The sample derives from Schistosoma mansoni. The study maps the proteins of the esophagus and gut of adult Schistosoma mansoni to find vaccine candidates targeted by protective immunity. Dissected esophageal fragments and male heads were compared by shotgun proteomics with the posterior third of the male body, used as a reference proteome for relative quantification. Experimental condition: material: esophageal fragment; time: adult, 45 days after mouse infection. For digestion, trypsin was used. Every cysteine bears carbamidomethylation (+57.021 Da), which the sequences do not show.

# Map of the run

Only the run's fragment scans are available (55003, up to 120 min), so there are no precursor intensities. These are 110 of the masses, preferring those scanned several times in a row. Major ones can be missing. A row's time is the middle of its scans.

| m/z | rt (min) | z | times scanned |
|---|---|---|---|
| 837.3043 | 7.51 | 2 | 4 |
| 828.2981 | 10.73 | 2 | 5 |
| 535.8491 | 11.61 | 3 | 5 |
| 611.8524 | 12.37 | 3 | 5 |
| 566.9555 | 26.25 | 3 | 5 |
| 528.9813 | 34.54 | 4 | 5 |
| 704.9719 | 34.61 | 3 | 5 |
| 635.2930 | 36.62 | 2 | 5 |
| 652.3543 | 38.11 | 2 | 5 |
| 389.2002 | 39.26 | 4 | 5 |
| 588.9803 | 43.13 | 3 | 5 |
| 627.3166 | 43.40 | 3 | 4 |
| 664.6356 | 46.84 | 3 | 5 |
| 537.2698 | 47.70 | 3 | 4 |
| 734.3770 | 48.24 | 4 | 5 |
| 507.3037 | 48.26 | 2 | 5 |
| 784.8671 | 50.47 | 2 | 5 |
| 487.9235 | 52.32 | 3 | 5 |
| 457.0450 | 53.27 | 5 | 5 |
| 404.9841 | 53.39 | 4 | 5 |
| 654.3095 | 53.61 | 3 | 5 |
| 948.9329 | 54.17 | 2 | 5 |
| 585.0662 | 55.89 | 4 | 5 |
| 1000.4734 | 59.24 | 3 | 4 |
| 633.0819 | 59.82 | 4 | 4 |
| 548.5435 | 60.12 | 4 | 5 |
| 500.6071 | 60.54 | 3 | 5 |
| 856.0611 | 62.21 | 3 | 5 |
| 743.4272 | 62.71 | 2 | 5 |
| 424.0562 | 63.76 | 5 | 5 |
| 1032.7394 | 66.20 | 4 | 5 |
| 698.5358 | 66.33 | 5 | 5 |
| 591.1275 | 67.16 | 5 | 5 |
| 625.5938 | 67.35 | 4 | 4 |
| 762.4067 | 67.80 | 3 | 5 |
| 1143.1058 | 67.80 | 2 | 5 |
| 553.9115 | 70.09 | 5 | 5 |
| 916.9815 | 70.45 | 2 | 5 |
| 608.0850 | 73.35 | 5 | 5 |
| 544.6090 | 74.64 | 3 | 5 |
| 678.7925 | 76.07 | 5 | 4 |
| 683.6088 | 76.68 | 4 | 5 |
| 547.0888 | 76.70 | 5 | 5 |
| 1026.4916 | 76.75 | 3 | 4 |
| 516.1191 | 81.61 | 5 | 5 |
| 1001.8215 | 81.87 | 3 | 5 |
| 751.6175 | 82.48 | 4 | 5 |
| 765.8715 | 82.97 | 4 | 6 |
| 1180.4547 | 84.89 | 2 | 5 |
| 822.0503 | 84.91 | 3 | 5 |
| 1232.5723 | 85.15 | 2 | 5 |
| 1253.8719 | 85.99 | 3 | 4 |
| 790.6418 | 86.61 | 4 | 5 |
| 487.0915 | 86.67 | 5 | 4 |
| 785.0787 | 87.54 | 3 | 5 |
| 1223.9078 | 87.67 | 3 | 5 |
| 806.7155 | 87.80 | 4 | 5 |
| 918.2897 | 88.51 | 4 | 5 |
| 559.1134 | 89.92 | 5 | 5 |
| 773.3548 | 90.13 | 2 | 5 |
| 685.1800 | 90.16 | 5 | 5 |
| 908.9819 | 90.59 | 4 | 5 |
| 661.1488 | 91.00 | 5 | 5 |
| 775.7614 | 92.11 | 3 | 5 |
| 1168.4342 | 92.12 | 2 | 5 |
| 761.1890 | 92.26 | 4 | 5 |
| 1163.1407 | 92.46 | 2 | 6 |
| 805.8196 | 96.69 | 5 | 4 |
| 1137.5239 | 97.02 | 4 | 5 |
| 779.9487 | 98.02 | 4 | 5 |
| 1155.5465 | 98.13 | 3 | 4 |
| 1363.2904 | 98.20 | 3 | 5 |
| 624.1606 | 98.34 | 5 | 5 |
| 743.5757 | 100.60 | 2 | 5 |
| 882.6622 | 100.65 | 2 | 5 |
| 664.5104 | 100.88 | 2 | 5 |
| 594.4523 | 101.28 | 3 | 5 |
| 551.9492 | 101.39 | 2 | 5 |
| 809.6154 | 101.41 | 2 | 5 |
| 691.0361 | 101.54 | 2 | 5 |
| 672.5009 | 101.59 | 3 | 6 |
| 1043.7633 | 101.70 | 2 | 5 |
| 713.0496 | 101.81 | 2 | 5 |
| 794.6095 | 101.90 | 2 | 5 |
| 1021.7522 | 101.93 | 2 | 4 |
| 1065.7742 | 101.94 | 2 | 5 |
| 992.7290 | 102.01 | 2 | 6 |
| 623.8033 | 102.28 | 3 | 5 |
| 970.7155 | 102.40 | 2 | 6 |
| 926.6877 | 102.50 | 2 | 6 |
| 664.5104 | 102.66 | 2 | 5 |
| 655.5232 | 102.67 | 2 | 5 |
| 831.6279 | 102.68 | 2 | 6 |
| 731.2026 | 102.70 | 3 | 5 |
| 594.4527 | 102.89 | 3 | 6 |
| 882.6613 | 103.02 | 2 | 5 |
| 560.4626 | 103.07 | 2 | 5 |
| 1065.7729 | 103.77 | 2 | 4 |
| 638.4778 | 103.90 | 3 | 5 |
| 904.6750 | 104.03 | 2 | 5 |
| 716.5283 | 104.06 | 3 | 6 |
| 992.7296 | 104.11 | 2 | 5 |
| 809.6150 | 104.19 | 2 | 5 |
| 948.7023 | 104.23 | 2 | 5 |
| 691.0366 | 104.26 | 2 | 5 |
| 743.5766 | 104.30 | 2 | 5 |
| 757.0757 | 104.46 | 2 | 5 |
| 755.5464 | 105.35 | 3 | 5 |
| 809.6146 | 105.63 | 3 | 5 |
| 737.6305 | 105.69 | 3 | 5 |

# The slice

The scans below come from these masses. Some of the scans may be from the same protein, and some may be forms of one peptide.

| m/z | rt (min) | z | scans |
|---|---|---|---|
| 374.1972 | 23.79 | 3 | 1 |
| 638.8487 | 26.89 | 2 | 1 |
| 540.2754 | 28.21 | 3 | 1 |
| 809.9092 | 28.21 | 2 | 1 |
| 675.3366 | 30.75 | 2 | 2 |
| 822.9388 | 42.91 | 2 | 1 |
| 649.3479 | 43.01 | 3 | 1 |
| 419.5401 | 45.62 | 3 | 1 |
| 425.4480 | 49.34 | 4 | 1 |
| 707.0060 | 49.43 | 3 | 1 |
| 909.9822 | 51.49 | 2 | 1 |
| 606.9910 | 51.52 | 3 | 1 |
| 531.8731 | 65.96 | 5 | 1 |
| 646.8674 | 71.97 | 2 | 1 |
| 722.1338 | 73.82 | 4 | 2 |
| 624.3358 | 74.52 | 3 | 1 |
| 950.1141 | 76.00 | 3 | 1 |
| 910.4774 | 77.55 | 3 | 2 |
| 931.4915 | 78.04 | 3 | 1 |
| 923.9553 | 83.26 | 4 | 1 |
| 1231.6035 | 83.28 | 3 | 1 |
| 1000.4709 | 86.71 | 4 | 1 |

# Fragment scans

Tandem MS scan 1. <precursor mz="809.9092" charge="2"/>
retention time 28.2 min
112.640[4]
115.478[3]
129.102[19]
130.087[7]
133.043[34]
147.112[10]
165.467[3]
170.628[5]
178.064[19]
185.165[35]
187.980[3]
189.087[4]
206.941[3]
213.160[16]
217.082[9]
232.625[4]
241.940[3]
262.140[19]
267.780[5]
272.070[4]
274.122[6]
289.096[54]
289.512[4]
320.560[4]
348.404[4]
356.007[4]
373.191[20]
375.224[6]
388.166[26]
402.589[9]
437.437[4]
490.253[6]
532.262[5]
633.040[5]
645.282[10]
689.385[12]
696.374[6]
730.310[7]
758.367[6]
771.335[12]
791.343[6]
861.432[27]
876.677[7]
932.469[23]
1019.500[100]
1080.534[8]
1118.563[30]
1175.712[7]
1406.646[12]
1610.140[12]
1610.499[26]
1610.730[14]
ID: VICQVSAGDKADIDK (near certain)
Labelled peaks:
mz,ion
129.102,y1-H2O
130.087,y1-NH3
133.043,immonium C(cam)
147.112,y1
185.165,a2
213.160,b2
262.140,y2
274.122,internal IC
289.096,internal CQ
373.191,b3
375.224,y3
388.166,internal CQV
490.253,y4
689.385,y6
861.432,y8
932.469,y9
1019.500,y10
1118.563,y11
1406.646,y13

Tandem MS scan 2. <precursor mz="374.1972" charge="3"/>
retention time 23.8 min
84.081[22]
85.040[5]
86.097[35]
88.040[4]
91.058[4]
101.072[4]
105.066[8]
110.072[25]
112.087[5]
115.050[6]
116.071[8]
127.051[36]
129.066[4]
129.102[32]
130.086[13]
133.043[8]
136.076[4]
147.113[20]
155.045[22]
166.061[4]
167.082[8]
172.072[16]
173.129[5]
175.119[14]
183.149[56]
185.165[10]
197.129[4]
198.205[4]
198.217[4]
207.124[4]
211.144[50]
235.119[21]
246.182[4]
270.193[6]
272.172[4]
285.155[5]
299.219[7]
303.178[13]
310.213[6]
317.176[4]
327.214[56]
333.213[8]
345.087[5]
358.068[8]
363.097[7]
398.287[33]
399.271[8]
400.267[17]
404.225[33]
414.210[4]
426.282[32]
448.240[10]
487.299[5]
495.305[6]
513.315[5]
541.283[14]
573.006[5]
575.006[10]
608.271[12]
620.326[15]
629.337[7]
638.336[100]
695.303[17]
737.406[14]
ID: RLGVSCDSVK (near certain)
Labelled peaks:
mz,ion
84.081,immonium K-NH3
86.097,immonium L/I
88.040,immonium D
112.087,immonium R-NH3
129.102,y1-H2O
130.086,y1-NH3
133.043,immonium C(cam)
147.113,y1
246.182,y2
270.193,b2
299.219,a3
327.214,b3
333.213,y3
345.087,internal SCD-H2O
363.097,internal SCD
398.287,a4
426.282,b4
448.240,y4
495.305,b5-H2O
513.315,b5
608.271,y5
695.303,y6

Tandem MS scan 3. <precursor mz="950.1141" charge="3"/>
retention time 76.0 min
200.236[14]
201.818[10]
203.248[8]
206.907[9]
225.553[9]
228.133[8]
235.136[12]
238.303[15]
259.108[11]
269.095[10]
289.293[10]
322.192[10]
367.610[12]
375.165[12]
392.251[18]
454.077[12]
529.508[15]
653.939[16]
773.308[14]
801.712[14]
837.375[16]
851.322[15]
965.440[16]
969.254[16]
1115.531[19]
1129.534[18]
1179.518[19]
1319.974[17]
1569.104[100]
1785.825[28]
ID: (pyro)-QFGSDGYFIRPTVFADVQDEM(ox)SIAR (toss-up)
Labelled peaks:
mz,ion
259.108,b2
837.375,y7
965.440,y8
1115.531,y10-CH4SO
1179.518,y10

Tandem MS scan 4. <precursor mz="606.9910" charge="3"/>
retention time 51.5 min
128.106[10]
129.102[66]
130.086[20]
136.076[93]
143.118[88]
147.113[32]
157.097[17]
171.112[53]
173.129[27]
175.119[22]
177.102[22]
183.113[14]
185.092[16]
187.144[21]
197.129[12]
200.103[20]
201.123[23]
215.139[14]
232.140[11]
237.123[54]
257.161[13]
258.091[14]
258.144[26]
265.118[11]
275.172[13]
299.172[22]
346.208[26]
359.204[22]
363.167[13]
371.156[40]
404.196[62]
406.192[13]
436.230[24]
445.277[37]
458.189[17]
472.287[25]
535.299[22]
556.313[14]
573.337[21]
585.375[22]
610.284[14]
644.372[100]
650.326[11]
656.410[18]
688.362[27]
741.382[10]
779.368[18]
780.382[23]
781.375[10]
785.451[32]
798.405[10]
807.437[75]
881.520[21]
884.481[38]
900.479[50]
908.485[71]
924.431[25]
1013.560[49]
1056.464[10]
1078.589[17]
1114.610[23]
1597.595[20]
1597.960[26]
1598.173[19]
ID: AVSPSADLGITYAQVAQK (near certain)
Labelled peaks:
mz,ion
129.102,y1-H2O
130.086,y1-NH3
136.076,immonium Y
143.118,a2
147.113,y1
157.097,internal SP-CO
171.112,b2
185.092,internal SP
187.144,internal IT-CO
197.129,internal IT-H2O
200.103,internal AQ
215.139,internal IT
237.123,internal TY-CO
257.161,y2-H2O
258.144,b3
265.118,internal TY
275.172,y2
299.172,internal AQV
346.208,y3
363.167,internal YAQ
371.156,internal PSAD
445.277,y4
556.313,y5-NH3
573.337,y5
610.284,b7-H2O
644.372,y6
741.382,b8
780.382,b9-H2O
798.405,b9
807.437,y7
908.485,y8
1078.589,y10
Likely co-fragmented peptide: VTLDEALISPR (2+), giving y1 175.119, b2 201.123, y3 359.204, y4 472.287, y5 585.375, y6 656.410, y7 785.451, y8 900.479, y9 1013.560, y10 1114.610

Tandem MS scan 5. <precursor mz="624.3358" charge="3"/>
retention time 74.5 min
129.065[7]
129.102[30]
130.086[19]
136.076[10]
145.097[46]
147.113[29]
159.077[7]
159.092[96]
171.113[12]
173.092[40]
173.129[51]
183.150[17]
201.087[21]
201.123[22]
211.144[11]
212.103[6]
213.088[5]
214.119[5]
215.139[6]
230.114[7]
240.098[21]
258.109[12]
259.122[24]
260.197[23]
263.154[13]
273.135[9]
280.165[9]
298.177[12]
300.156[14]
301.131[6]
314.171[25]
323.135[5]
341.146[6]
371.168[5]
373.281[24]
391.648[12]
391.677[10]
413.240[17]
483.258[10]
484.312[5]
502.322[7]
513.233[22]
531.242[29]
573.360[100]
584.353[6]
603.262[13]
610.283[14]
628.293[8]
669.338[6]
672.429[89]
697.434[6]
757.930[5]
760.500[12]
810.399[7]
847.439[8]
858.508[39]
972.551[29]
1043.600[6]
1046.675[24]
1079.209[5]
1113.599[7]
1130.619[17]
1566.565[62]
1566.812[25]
ID: TAEQTPLSANWVAELIK (near certain)
Labelled peaks:
mz,ion
129.102,y1-H2O
130.086,y1-NH3
145.097,a2
147.113,y1
159.077,internal SA
159.092,immonium W
171.113,internal VA
173.092,b2
173.129,internal LS-CO
183.150,internal PL-CO
201.087,internal AE
201.123,internal LS
211.144,internal PL
212.103,internal QT-H2O
230.114,internal QT
240.098,internal EQ-H2O
258.109,internal EQ
260.197,y2
273.135,internal NW-CO
280.165,internal PLS-H2O
298.177,internal PLS
300.156,internal VAE
301.131,internal NW
314.171,internal AEL
373.281,y3
413.240,internal VAEL
483.258,internal PLSAN
484.312,y4-H2O
502.322,y4
513.233,b5-H2O
531.242,b5
573.360,y5
610.283,b6-H2O
628.293,b6
669.338,internal PLSANW
672.429,y6
810.399,b8-H2O
858.508,y7
972.551,y8
1113.599,y10-NH3
1130.619,y10

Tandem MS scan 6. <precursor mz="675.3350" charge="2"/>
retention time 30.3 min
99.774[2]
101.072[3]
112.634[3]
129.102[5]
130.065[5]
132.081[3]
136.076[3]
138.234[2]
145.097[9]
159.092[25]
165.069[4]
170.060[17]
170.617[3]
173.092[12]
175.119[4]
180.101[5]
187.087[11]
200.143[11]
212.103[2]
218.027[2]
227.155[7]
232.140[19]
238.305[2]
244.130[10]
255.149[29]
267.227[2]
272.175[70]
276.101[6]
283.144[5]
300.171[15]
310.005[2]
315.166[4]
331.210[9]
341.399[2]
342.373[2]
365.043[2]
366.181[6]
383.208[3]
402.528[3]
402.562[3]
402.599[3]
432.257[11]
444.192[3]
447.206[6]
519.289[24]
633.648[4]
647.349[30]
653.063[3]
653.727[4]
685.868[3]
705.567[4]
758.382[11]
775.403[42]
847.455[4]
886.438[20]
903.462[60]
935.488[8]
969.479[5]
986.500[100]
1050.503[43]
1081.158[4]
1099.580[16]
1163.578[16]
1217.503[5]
ID: WIM(ox)QQQSTVGR (near certain)
Labelled peaks:
mz,ion
101.072,immonium Q
159.092,immonium W
175.119,y1
232.140,y2
272.175,a2
276.101,internal M(ox)Q
300.171,b2
331.210,y3
383.208,b3-CH4SO
432.257,y4
447.206,b3
519.289,y5
647.349,y6
758.382,y7-NH3
775.403,y7
886.438,y8-NH3
903.462,y8
986.500,y9-CH4SO
1050.503,y9
1099.580,y10-CH4SO
1163.578,y10

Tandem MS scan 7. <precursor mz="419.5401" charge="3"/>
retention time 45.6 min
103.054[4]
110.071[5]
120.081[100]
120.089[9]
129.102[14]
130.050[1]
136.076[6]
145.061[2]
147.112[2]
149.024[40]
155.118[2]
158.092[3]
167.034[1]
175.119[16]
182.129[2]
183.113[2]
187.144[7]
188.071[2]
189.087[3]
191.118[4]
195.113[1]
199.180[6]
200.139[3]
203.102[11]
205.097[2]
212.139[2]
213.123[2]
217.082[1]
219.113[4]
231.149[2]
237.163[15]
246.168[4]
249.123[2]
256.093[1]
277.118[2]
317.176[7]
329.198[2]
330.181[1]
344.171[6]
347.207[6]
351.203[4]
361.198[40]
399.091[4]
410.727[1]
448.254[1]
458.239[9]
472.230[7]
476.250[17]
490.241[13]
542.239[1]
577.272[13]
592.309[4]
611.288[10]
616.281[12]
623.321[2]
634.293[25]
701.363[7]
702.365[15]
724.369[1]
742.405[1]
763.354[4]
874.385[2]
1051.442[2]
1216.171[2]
ID: KAFEFGSEWR (near certain)
Labelled peaks:
mz,ion
120.081,immonium F
145.061,internal GS
158.092,y1-NH3
175.119,y1
182.129,b2-H2O
183.113,b2-NH3
189.087,internal SE-CO
191.118,internal AF-CO
200.139,b2
205.097,internal FG
217.082,internal SE
219.113,internal AF
249.123,internal FE-CO
277.118,internal FE
329.198,b3-H2O
330.181,b3-NH3
344.171,y2-NH3
347.207,b3
361.198,y2
448.254,a4
458.239,b4-H2O
472.230,y3-H2O
476.250,b4
490.241,y3
577.272,y4
616.281,y5-H2O
623.321,b5
634.293,y5
763.354,y6-H2O

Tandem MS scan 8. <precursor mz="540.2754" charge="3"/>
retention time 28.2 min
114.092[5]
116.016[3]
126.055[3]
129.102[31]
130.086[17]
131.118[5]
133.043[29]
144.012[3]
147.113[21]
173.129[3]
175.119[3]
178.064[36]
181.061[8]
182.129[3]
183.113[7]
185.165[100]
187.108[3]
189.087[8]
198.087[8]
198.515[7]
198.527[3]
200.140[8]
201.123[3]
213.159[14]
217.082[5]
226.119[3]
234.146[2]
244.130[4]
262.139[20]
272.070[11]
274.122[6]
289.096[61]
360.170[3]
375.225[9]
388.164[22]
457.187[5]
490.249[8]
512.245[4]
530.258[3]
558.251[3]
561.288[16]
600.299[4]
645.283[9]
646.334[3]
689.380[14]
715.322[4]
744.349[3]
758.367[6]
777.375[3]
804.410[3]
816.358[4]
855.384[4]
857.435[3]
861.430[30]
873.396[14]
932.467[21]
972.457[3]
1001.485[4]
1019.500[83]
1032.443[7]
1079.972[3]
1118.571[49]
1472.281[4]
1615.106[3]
The same neutral mass as scan 1, at another charge and at about the same time. Shared peaks include scan 1's y2, y3, y4, y6, y8, y9, y10 and y11.
ID: VICQVSAGDKADIDK (near certain)
Labelled peaks:
mz,ion
129.102,y1-H2O
130.086,y1-NH3
133.043,immonium C(cam)
147.113,y1
185.165,a2
187.108,internal VS
200.140,internal KA
213.159,b2
244.130,y2-H2O
262.139,y2
274.122,internal IC
289.096,internal CQ
375.225,y3
388.164,internal CQV
490.249,y4
561.288,y5
689.380,y6
804.410,y7
861.430,y8
932.467,y9
1001.485,y10-H2O
1019.500,y10
1118.571,y11

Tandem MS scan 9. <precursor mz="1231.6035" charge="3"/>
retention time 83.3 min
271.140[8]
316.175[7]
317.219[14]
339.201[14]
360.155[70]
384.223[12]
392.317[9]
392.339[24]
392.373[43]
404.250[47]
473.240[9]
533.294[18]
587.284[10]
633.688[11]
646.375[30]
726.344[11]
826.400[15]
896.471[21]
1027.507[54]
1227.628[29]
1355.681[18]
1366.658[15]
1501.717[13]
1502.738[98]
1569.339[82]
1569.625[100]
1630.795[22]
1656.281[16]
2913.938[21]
ID: IVGNPFDLNTTQGPQVDEHQFQTVMSYIESGIK (very likely)
Labelled peaks:
mz,ion
271.140,internal VGN
317.219,y3
360.155,internal PFD
384.223,b4
404.250,y4
473.240,internal PFDL
533.294,y5
587.284,internal PFDLN
646.375,y6
726.344,b7-NH3
896.471,y8
1027.507,y9
1227.628,y11
1355.681,y12
1502.738,y13
1630.795,y14

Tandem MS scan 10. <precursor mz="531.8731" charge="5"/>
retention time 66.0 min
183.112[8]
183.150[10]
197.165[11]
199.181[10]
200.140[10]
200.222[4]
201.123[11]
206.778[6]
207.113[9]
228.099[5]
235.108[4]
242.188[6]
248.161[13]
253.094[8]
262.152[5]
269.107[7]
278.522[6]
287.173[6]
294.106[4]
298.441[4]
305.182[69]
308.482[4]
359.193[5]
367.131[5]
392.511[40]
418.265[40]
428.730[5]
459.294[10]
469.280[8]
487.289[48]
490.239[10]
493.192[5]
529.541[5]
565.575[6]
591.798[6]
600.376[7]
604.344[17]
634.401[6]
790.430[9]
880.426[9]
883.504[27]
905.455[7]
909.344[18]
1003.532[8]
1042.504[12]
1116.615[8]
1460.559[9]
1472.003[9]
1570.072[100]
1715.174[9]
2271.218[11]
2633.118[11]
ID: KLSSALSAAKSVSDHMHDWWLGTK (very likely)
Labelled peaks:
mz,ion
201.123,y4-NH3^2
242.188,b2
248.161,y2
287.173,y3-H2O
305.182,y3
359.193,internal LSSA
418.265,y4
459.294,a5
469.280,b5-H2O
487.289,b5
600.376,b6
604.344,y5
790.430,y6
905.455,y7
1042.504,y8

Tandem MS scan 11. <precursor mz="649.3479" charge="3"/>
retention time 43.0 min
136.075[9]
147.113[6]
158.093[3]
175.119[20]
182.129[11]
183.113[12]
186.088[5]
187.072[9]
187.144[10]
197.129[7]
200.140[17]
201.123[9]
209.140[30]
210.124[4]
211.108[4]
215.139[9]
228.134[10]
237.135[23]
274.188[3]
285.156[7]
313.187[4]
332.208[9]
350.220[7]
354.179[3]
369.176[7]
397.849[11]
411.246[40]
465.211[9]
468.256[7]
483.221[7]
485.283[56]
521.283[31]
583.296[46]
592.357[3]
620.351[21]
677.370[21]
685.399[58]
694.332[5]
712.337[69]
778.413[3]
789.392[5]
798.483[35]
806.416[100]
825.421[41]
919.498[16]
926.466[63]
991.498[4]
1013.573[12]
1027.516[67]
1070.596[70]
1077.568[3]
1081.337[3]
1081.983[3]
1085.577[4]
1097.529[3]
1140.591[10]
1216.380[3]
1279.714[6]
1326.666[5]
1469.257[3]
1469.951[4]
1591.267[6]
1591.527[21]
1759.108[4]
ID: HVIGNVGEITTIEGDHVR (very likely)
Labelled peaks:
mz,ion
158.093,y1-NH3
175.119,y1
187.072,internal GE
187.144,internal IT-CO
197.129,internal IT-H2O
209.140,a2
215.139,internal IT
237.135,b2
274.188,y2
285.156,internal IGN
332.208,b3-H2O
350.220,b3
411.246,y3
521.283,b5
583.296,y5
592.357,a6
620.351,b6
677.370,b7
694.332,y6-H2O
712.337,y6
789.392,b8-NH3
806.416,b8
825.421,y7
919.498,b9
926.466,y8
1027.516,y9
1140.591,y10
1326.666,y12

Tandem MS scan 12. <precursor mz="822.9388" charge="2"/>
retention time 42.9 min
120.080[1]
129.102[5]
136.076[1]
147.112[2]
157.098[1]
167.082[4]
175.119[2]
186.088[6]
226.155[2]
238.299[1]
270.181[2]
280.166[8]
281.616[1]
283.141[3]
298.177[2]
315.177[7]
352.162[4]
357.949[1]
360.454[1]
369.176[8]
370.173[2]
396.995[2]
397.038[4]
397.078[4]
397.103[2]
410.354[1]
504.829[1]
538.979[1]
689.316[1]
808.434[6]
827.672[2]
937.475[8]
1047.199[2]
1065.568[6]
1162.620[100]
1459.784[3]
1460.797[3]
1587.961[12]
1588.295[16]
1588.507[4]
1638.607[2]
ID: NAPSIPKENFSALTR (near certain)
Labelled peaks:
mz,ion
120.080,immonium F
175.119,y1
186.088,b2
226.155,internal PK
280.166,internal PSI-H2O
283.141,b3
298.177,internal PSI
352.162,b4-H2O
370.173,b4
808.434,y7
937.475,y8
1065.568,y9
1162.620,y10
1459.784,y13
1460.797,y13+i

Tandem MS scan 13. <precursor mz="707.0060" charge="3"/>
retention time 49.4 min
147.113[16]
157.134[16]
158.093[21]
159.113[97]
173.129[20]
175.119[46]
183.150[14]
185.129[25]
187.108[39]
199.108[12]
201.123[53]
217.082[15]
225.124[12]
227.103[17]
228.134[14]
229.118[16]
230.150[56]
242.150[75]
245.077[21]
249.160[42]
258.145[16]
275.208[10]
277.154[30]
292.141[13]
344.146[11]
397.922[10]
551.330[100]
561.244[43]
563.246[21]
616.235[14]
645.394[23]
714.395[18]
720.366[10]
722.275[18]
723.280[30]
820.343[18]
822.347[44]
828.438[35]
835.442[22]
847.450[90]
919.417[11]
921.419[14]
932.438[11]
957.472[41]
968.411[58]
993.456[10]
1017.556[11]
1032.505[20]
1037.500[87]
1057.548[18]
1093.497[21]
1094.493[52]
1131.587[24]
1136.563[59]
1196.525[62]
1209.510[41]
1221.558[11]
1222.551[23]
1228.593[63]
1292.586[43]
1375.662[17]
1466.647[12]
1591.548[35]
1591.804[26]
ID: SVLNSENFGDVENYPGHIK (very likely)
Labelled peaks:
mz,ion
147.113,y1
159.113,a2
187.108,b2
292.141,internal PGH
344.146,internal DVE
551.330,y5
714.395,y6
828.438,y7
957.472,y8
1228.593,y11
1375.662,y12

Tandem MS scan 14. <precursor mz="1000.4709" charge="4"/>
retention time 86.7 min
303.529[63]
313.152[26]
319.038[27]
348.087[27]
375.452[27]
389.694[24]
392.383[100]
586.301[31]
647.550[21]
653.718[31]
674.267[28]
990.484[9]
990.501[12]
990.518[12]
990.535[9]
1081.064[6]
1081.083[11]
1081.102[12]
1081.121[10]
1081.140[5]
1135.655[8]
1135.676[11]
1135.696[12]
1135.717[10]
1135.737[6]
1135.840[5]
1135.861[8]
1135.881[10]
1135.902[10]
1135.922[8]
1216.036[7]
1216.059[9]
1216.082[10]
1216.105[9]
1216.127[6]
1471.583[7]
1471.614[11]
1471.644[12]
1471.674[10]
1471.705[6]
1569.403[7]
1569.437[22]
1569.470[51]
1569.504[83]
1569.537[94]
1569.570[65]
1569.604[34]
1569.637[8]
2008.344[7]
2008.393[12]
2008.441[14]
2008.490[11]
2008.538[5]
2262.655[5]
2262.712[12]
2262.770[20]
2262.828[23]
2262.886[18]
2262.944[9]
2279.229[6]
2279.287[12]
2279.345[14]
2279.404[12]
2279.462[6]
ID: none found

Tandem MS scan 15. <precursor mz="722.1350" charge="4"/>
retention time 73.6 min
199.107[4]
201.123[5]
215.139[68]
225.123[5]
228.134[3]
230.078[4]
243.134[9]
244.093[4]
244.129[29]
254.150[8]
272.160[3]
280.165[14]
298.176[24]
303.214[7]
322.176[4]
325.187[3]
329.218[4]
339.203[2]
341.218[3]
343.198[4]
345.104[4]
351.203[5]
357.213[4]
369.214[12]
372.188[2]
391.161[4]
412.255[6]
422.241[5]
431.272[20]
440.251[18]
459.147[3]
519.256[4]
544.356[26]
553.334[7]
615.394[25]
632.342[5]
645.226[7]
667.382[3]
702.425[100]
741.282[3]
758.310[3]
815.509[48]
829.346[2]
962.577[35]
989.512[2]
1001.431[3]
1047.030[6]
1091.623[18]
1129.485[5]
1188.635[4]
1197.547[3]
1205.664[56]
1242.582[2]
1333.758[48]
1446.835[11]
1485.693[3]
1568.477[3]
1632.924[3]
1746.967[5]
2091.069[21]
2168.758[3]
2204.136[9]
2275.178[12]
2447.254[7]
ID: EIPVTAAINDDNWIKNEFLSAIQKR (near certain)
Labelled peaks:
mz,ion
201.123,internal VT
215.139,a2
225.123,b2-H2O
228.134,internal IN
230.078,internal ND
243.134,b2
244.093,internal NE
244.129,internal TAA
254.150,internal VTA-H2O
272.160,internal VTA
280.165,internal PVT-H2O
298.176,internal PVT
303.214,y2
322.176,b3-H2O
343.198,internal VTAA
345.104,internal NDD
357.213,internal TAAI
369.214,internal PVTA
372.188,internal KNE
391.161,internal NEF
431.272,y3
440.251,internal PVTAA
459.147,internal NDDN
519.256,internal KNEF
544.356,y4
553.334,internal PVTAAI
615.394,y5
667.382,y11^2
702.425,y6
815.509,y7
962.577,y8
1091.623,y9
1188.635,y10-NH3
1205.664,y10
1333.758,y11
1446.835,y12
1632.924,y13
1746.967,y14
2091.069,y17
2204.136,y18
2275.178,y19
2447.254,y21

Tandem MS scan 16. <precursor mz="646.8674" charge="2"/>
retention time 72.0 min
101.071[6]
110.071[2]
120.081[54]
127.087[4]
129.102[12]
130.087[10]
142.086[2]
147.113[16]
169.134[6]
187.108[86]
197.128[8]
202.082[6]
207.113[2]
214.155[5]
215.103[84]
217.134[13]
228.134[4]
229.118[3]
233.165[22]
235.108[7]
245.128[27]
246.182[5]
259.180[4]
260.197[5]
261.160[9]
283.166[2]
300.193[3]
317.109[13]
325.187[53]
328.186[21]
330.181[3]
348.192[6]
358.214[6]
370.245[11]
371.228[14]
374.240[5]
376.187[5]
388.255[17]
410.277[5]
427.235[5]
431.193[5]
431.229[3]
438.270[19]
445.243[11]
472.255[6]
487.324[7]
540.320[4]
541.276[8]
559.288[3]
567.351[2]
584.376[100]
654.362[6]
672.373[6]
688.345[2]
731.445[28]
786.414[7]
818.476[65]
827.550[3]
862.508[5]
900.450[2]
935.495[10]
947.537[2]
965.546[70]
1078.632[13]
ID: DVIFSFPVQIK (near certain)
Labelled peaks:
mz,ion
101.071,immonium Q
120.081,immonium F
129.102,y1-H2O
130.087,y1-NH3
147.113,y1
169.134,internal PV-CO
187.108,a2
197.128,internal PV
207.113,internal FS-CO
215.103,b2
217.134,internal FP-CO
228.134,internal VQ
233.165,internal IF-CO
235.108,internal FS
245.128,internal FP
260.197,y2
261.160,internal IF
300.193,a3
325.187,internal PVQ
328.186,b3
330.181,internal IFS-H2O
348.192,internal IFS
370.245,y3-H2O
371.228,y3-NH3
388.255,y3
431.229,internal SFPV
438.270,internal PVQI
472.255,internal FPVQ
487.324,y4
567.351,y5-NH3
584.376,y5
731.445,y6
818.476,y7
947.537,y8-H2O
965.546,y8
1078.632,y9

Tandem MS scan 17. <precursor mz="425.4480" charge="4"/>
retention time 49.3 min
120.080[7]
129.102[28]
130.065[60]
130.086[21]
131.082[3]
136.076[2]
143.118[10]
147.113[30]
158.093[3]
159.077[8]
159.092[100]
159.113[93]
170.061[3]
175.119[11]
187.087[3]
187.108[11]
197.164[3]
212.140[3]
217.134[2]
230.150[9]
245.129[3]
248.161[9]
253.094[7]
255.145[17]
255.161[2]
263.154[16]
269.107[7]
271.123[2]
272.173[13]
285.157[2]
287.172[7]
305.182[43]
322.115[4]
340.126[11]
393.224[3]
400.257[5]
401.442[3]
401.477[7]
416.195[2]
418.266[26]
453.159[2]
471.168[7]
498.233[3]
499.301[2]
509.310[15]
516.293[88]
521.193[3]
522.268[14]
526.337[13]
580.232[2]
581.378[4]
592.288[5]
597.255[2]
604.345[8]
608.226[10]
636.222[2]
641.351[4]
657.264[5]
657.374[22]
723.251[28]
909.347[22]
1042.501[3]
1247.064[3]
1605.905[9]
Compared with scan 10, this peptide measures about 956.57 Da lighter. The peaks in common include scan 10's y2, y3, y4, y5 and y8.
ID: SVSDHMHDWWLGTK (near certain)
Labelled peaks:
mz,ion
129.102,y1-H2O
130.086,y1-NH3
131.082,internal GT-CO
147.113,y1
159.077,internal GT
159.092,immonium W
159.113,a2
187.108,b2
230.150,y2-H2O
248.161,y2
253.094,internal DH
269.107,internal HM
287.172,y3-H2O
305.182,y3
322.115,internal SDH-H2O
340.126,internal SDH
400.257,y4-H2O
418.266,y4
471.168,internal SDHM
521.193,internal DHMH
604.345,y5
657.264,b6
909.347,b8
1042.501,y8

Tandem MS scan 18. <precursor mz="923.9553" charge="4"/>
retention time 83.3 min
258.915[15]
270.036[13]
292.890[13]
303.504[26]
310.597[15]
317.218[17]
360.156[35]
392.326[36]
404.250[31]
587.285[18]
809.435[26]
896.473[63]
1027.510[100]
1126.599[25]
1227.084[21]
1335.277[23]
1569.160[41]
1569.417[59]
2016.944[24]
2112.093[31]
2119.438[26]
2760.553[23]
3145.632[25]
Same neutral mass as scan 9, in a different charge state and at about the same time. Shared peaks include scan 9's y3, y4, y8 and y9.
ID: IVGNPFDLNTTQGPQVDEHQFQTVMSYIESGIK (toss-up)
Labelled peaks:
mz,ion
317.218,y3
360.156,internal PFD
404.250,y4
587.285,internal PFDLN
809.435,y7
896.473,y8
1027.510,y9

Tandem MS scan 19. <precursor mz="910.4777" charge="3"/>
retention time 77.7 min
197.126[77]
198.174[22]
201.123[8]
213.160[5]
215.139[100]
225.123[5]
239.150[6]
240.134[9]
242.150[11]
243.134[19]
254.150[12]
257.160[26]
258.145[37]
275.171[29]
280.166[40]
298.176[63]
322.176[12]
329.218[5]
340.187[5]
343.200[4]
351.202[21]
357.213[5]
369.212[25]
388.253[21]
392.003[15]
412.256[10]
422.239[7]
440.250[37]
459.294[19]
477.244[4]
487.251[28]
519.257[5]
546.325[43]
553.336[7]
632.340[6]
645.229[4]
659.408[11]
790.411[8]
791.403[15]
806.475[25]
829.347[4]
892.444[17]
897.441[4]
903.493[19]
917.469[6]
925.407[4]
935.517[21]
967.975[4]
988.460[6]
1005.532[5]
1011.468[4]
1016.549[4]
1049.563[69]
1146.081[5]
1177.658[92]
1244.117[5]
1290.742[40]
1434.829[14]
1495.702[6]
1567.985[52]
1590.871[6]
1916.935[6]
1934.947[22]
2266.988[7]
Against scan 15, the neutral mass is about 156.10 Da lighter. The peaks in common include scan 15's b2. Shifted by that mass: scan 15's y3 to 275.171 (y2 here), y4 to 388.253 (y3 here), y5 to 459.294 (y4 here), y6 to 546.325 (y5 here), y7 to 659.408 (y6 here).
ID: EIPVTAAINDDNWIKNEFLSAIQK (near certain)
Labelled peaks:
mz,ion
201.123,internal VT
215.139,a2
225.123,b2-H2O
242.150,internal IQ
243.134,b2
257.160,y2-H2O
258.145,y2-NH3
275.171,y2
280.166,internal PVT-H2O
298.176,internal PVT
322.176,b3-H2O
340.187,b3
343.200,internal VTAA
357.213,internal TAAI
369.212,internal PVTA
388.253,y3
440.250,internal PVTAA
459.294,y4
519.257,internal KNEF
546.325,y5
553.336,internal PVTAAI
659.408,y6
806.475,y7
935.517,y8
967.975,y16^2
1049.563,y9
1146.081,y20^2
1177.658,y10
1290.742,y11
1590.871,y13
1916.935,y16-H2O
1934.947,y16

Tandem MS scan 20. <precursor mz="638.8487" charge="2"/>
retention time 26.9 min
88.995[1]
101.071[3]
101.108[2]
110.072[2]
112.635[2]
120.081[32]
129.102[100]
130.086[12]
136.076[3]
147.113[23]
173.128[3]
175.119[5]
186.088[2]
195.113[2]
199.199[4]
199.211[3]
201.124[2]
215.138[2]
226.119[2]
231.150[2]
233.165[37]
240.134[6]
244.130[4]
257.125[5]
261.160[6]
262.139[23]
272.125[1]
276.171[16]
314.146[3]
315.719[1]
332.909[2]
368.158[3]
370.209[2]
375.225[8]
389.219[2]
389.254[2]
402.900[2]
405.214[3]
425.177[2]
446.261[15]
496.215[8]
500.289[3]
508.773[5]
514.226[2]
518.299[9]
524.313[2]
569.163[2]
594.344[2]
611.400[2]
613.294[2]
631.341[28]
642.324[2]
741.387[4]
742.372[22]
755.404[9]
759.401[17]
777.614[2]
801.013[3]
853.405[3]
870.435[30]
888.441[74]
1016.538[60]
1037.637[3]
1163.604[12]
ID: IFKEQGQALDK (near certain)
Labelled peaks:
mz,ion
101.071,immonium Q
101.108,immonium K
120.081,immonium F
129.102,y1-H2O
130.086,y1-NH3
147.113,y1
186.088,internal QG
233.165,a2
244.130,y2-H2O
257.125,internal GQA
261.160,b2
262.139,y2
276.171,internal FK
314.146,internal QGQ
370.209,internal GQAL
375.225,y3
389.254,b3
405.214,internal FKE
446.261,y4
500.289,b4-H2O
508.773,y9^2
518.299,b4
631.341,y6
741.387,y7-H2O
742.372,y7-NH3
759.401,y7
870.435,y8-H2O
888.441,y8
1016.538,y9
1163.604,y10

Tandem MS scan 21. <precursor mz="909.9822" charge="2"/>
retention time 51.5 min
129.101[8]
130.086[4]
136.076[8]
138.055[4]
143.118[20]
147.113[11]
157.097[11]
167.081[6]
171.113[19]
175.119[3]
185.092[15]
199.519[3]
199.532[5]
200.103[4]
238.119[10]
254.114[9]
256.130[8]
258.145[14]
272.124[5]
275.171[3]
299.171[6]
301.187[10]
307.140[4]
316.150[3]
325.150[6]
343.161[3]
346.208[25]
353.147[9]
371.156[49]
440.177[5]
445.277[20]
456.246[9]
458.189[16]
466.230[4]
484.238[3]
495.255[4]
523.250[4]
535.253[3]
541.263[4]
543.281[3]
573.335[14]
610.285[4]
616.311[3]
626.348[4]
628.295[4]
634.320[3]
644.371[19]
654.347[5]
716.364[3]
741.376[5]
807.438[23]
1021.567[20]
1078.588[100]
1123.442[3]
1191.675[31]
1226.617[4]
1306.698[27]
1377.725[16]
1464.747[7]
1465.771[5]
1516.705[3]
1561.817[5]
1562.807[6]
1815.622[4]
The same neutral mass as scan 4, at another charge and at about the same time. The peaks in common include that scan's y1, y2, y3, y4, y5, y6, y7 and y10.
ID: AVSPSADLGITYAQVAQK (near certain)
Labelled peaks:
mz,ion
129.101,y1-H2O
130.086,y1-NH3
136.076,immonium Y
143.118,a2
147.113,y1
157.097,internal SP-CO
167.081,internal SP-H2O
171.113,b2
185.092,internal SP
200.103,internal AQ
238.119,internal PSA-H2O
254.114,internal SPS-H2O
256.130,internal PSA
258.145,b3
272.124,internal SPS
275.171,y2
299.171,internal AQV
343.161,internal SPSA
346.208,y3
371.156,internal PSAD
445.277,y4
484.238,internal PSADL
495.255,b6-H2O
541.263,internal PSADLG
573.335,y5
610.285,b7-H2O
628.295,b7
644.371,y6
741.376,b8
807.438,y7
1021.567,y9
1078.588,y10
1191.675,y11
1306.698,y12
1377.725,y13
1561.817,y15

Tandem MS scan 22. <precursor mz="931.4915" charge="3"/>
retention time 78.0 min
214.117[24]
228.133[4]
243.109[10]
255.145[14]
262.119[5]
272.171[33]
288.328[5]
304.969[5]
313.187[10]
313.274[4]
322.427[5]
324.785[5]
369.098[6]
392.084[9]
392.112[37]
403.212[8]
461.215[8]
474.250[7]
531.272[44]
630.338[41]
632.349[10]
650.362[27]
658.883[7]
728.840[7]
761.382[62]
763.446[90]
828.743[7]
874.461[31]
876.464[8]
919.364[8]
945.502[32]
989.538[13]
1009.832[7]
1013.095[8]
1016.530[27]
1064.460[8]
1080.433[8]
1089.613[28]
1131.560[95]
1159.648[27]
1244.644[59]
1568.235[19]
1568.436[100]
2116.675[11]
ID: NVVVTHIPEVAFNQIDAALMVGAMPR (near certain)
Labelled peaks:
mz,ion
214.117,b2
228.133,internal VGA
243.109,internal NQ
255.145,y2-NH3
262.119,internal FN
272.171,y2
313.187,b3
403.212,y3
461.215,internal AFNQ
474.250,y4
531.272,y5
630.338,y6
632.349,b6-H2O
650.362,b6
761.382,y7
763.446,b7
874.461,y8
945.502,y9
989.538,b9
1016.530,y10
1131.560,y11
1159.648,b11
1244.644,y12

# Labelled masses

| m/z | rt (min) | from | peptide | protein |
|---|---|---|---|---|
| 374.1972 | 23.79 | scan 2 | RLGVSCDSVK | Malate dehydrogenase (G4V7Z7) |
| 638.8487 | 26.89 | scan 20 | IFKEQGQALDK | Malate dehydrogenase (G4V7Z7) |
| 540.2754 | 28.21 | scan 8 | VICQVSAGDKADIDK | Putative aldehyde dehydrogenase (G4VN20) |
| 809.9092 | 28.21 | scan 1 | VICQVSAGDKADIDK | Putative aldehyde dehydrogenase (G4VN20) |
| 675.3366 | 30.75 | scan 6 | WIM(ox)QQQSTVGR | Uncharacterized protein (G4VJ49) |
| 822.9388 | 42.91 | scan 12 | NAPSIPKENFSALTR | Malate dehydrogenase (G4V7Z7) |
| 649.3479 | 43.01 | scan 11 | HVIGNVGEITTIEGDHVR | LsmAD domain-containing protein (A0A5K4F317) |
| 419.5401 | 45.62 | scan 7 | KAFEFGSEWR | Putative aldehyde dehydrogenase (G4VN20) |
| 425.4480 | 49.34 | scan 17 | SVSDHMHDWWLGTK | Malate dehydrogenase (G4V7Z7) |
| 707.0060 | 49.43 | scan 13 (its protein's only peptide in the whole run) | SVLNSENFGDVENYPGHIK | Ubiquinone biosynthesis protein COQ4 homolog, mitochondrial (A0A5K4F835) (rests on one peptide) |
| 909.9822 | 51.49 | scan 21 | AVSPSADLGITYAQVAQK | LsmAD domain-containing protein (A0A5K4F317) |
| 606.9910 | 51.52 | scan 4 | AVSPSADLGITYAQVAQK | LsmAD domain-containing protein (A0A5K4F317) |
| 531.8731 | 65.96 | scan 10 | KLSSALSAAKSVSDHMHDWWLGTK | Malate dehydrogenase (G4V7Z7) |
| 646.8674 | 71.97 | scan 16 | DVIFSFPVQIK | Malate dehydrogenase (G4V7Z7) |
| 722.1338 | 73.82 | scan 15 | EIPVTAAINDDNWIKNEFLSAIQKR | Malate dehydrogenase (G4V7Z7) |
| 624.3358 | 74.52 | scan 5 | TAEQTPLSANWVAELIK | Putative aldehyde dehydrogenase (G4VN20) |
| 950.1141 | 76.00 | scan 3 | (pyro)-QFGSDGYFIRPTVFADVQDEM(ox)SIAR (uncertain) | Putative aldehyde dehydrogenase (G4VN20), if the peptide is right |
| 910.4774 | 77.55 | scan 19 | EIPVTAAINDDNWIKNEFLSAIQK | Malate dehydrogenase (G4V7Z7) |
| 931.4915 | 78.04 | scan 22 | NVVVTHIPEVAFNQIDAALMVGAMPR | Malate dehydrogenase (G4V7Z7) |
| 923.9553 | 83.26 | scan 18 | IVGNPFDLNTTQGPQVDEHQFQTVMSYIESGIK (uncertain) | Putative aldehyde dehydrogenase (G4VN20), if the peptide is right |
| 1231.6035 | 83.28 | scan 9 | IVGNPFDLNTTQGPQVDEHQFQTVMSYIESGIK | Putative aldehyde dehydrogenase (G4VN20) |
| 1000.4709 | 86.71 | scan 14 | not assigned | - |

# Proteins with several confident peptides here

- Scans 1, 5, 7, 8 and 9: 4 peptides of Putative aldehyde dehydrogenase (G4VN20). These scans cover residues 66-80, 87-96, 212-228 and 349-381 of its 519 residues. Scans 3 and 18 may belong here too.
- Scans 2, 10, 12, 15, 16, 17, 19, 20 and 22: 9 peptides of Malate dehydrogenase (G4V7Z7). These scans cover residues 67-92, 108-118, 143-157, 170-179, 206-230, 239-262 and 282-292 of its 329 residues.
- Scans 4, 11 and 21: 2 peptides of LsmAD domain-containing protein (A0A5K4F317). These scans cover residues 56-73 and 78-95 of its 823 residues.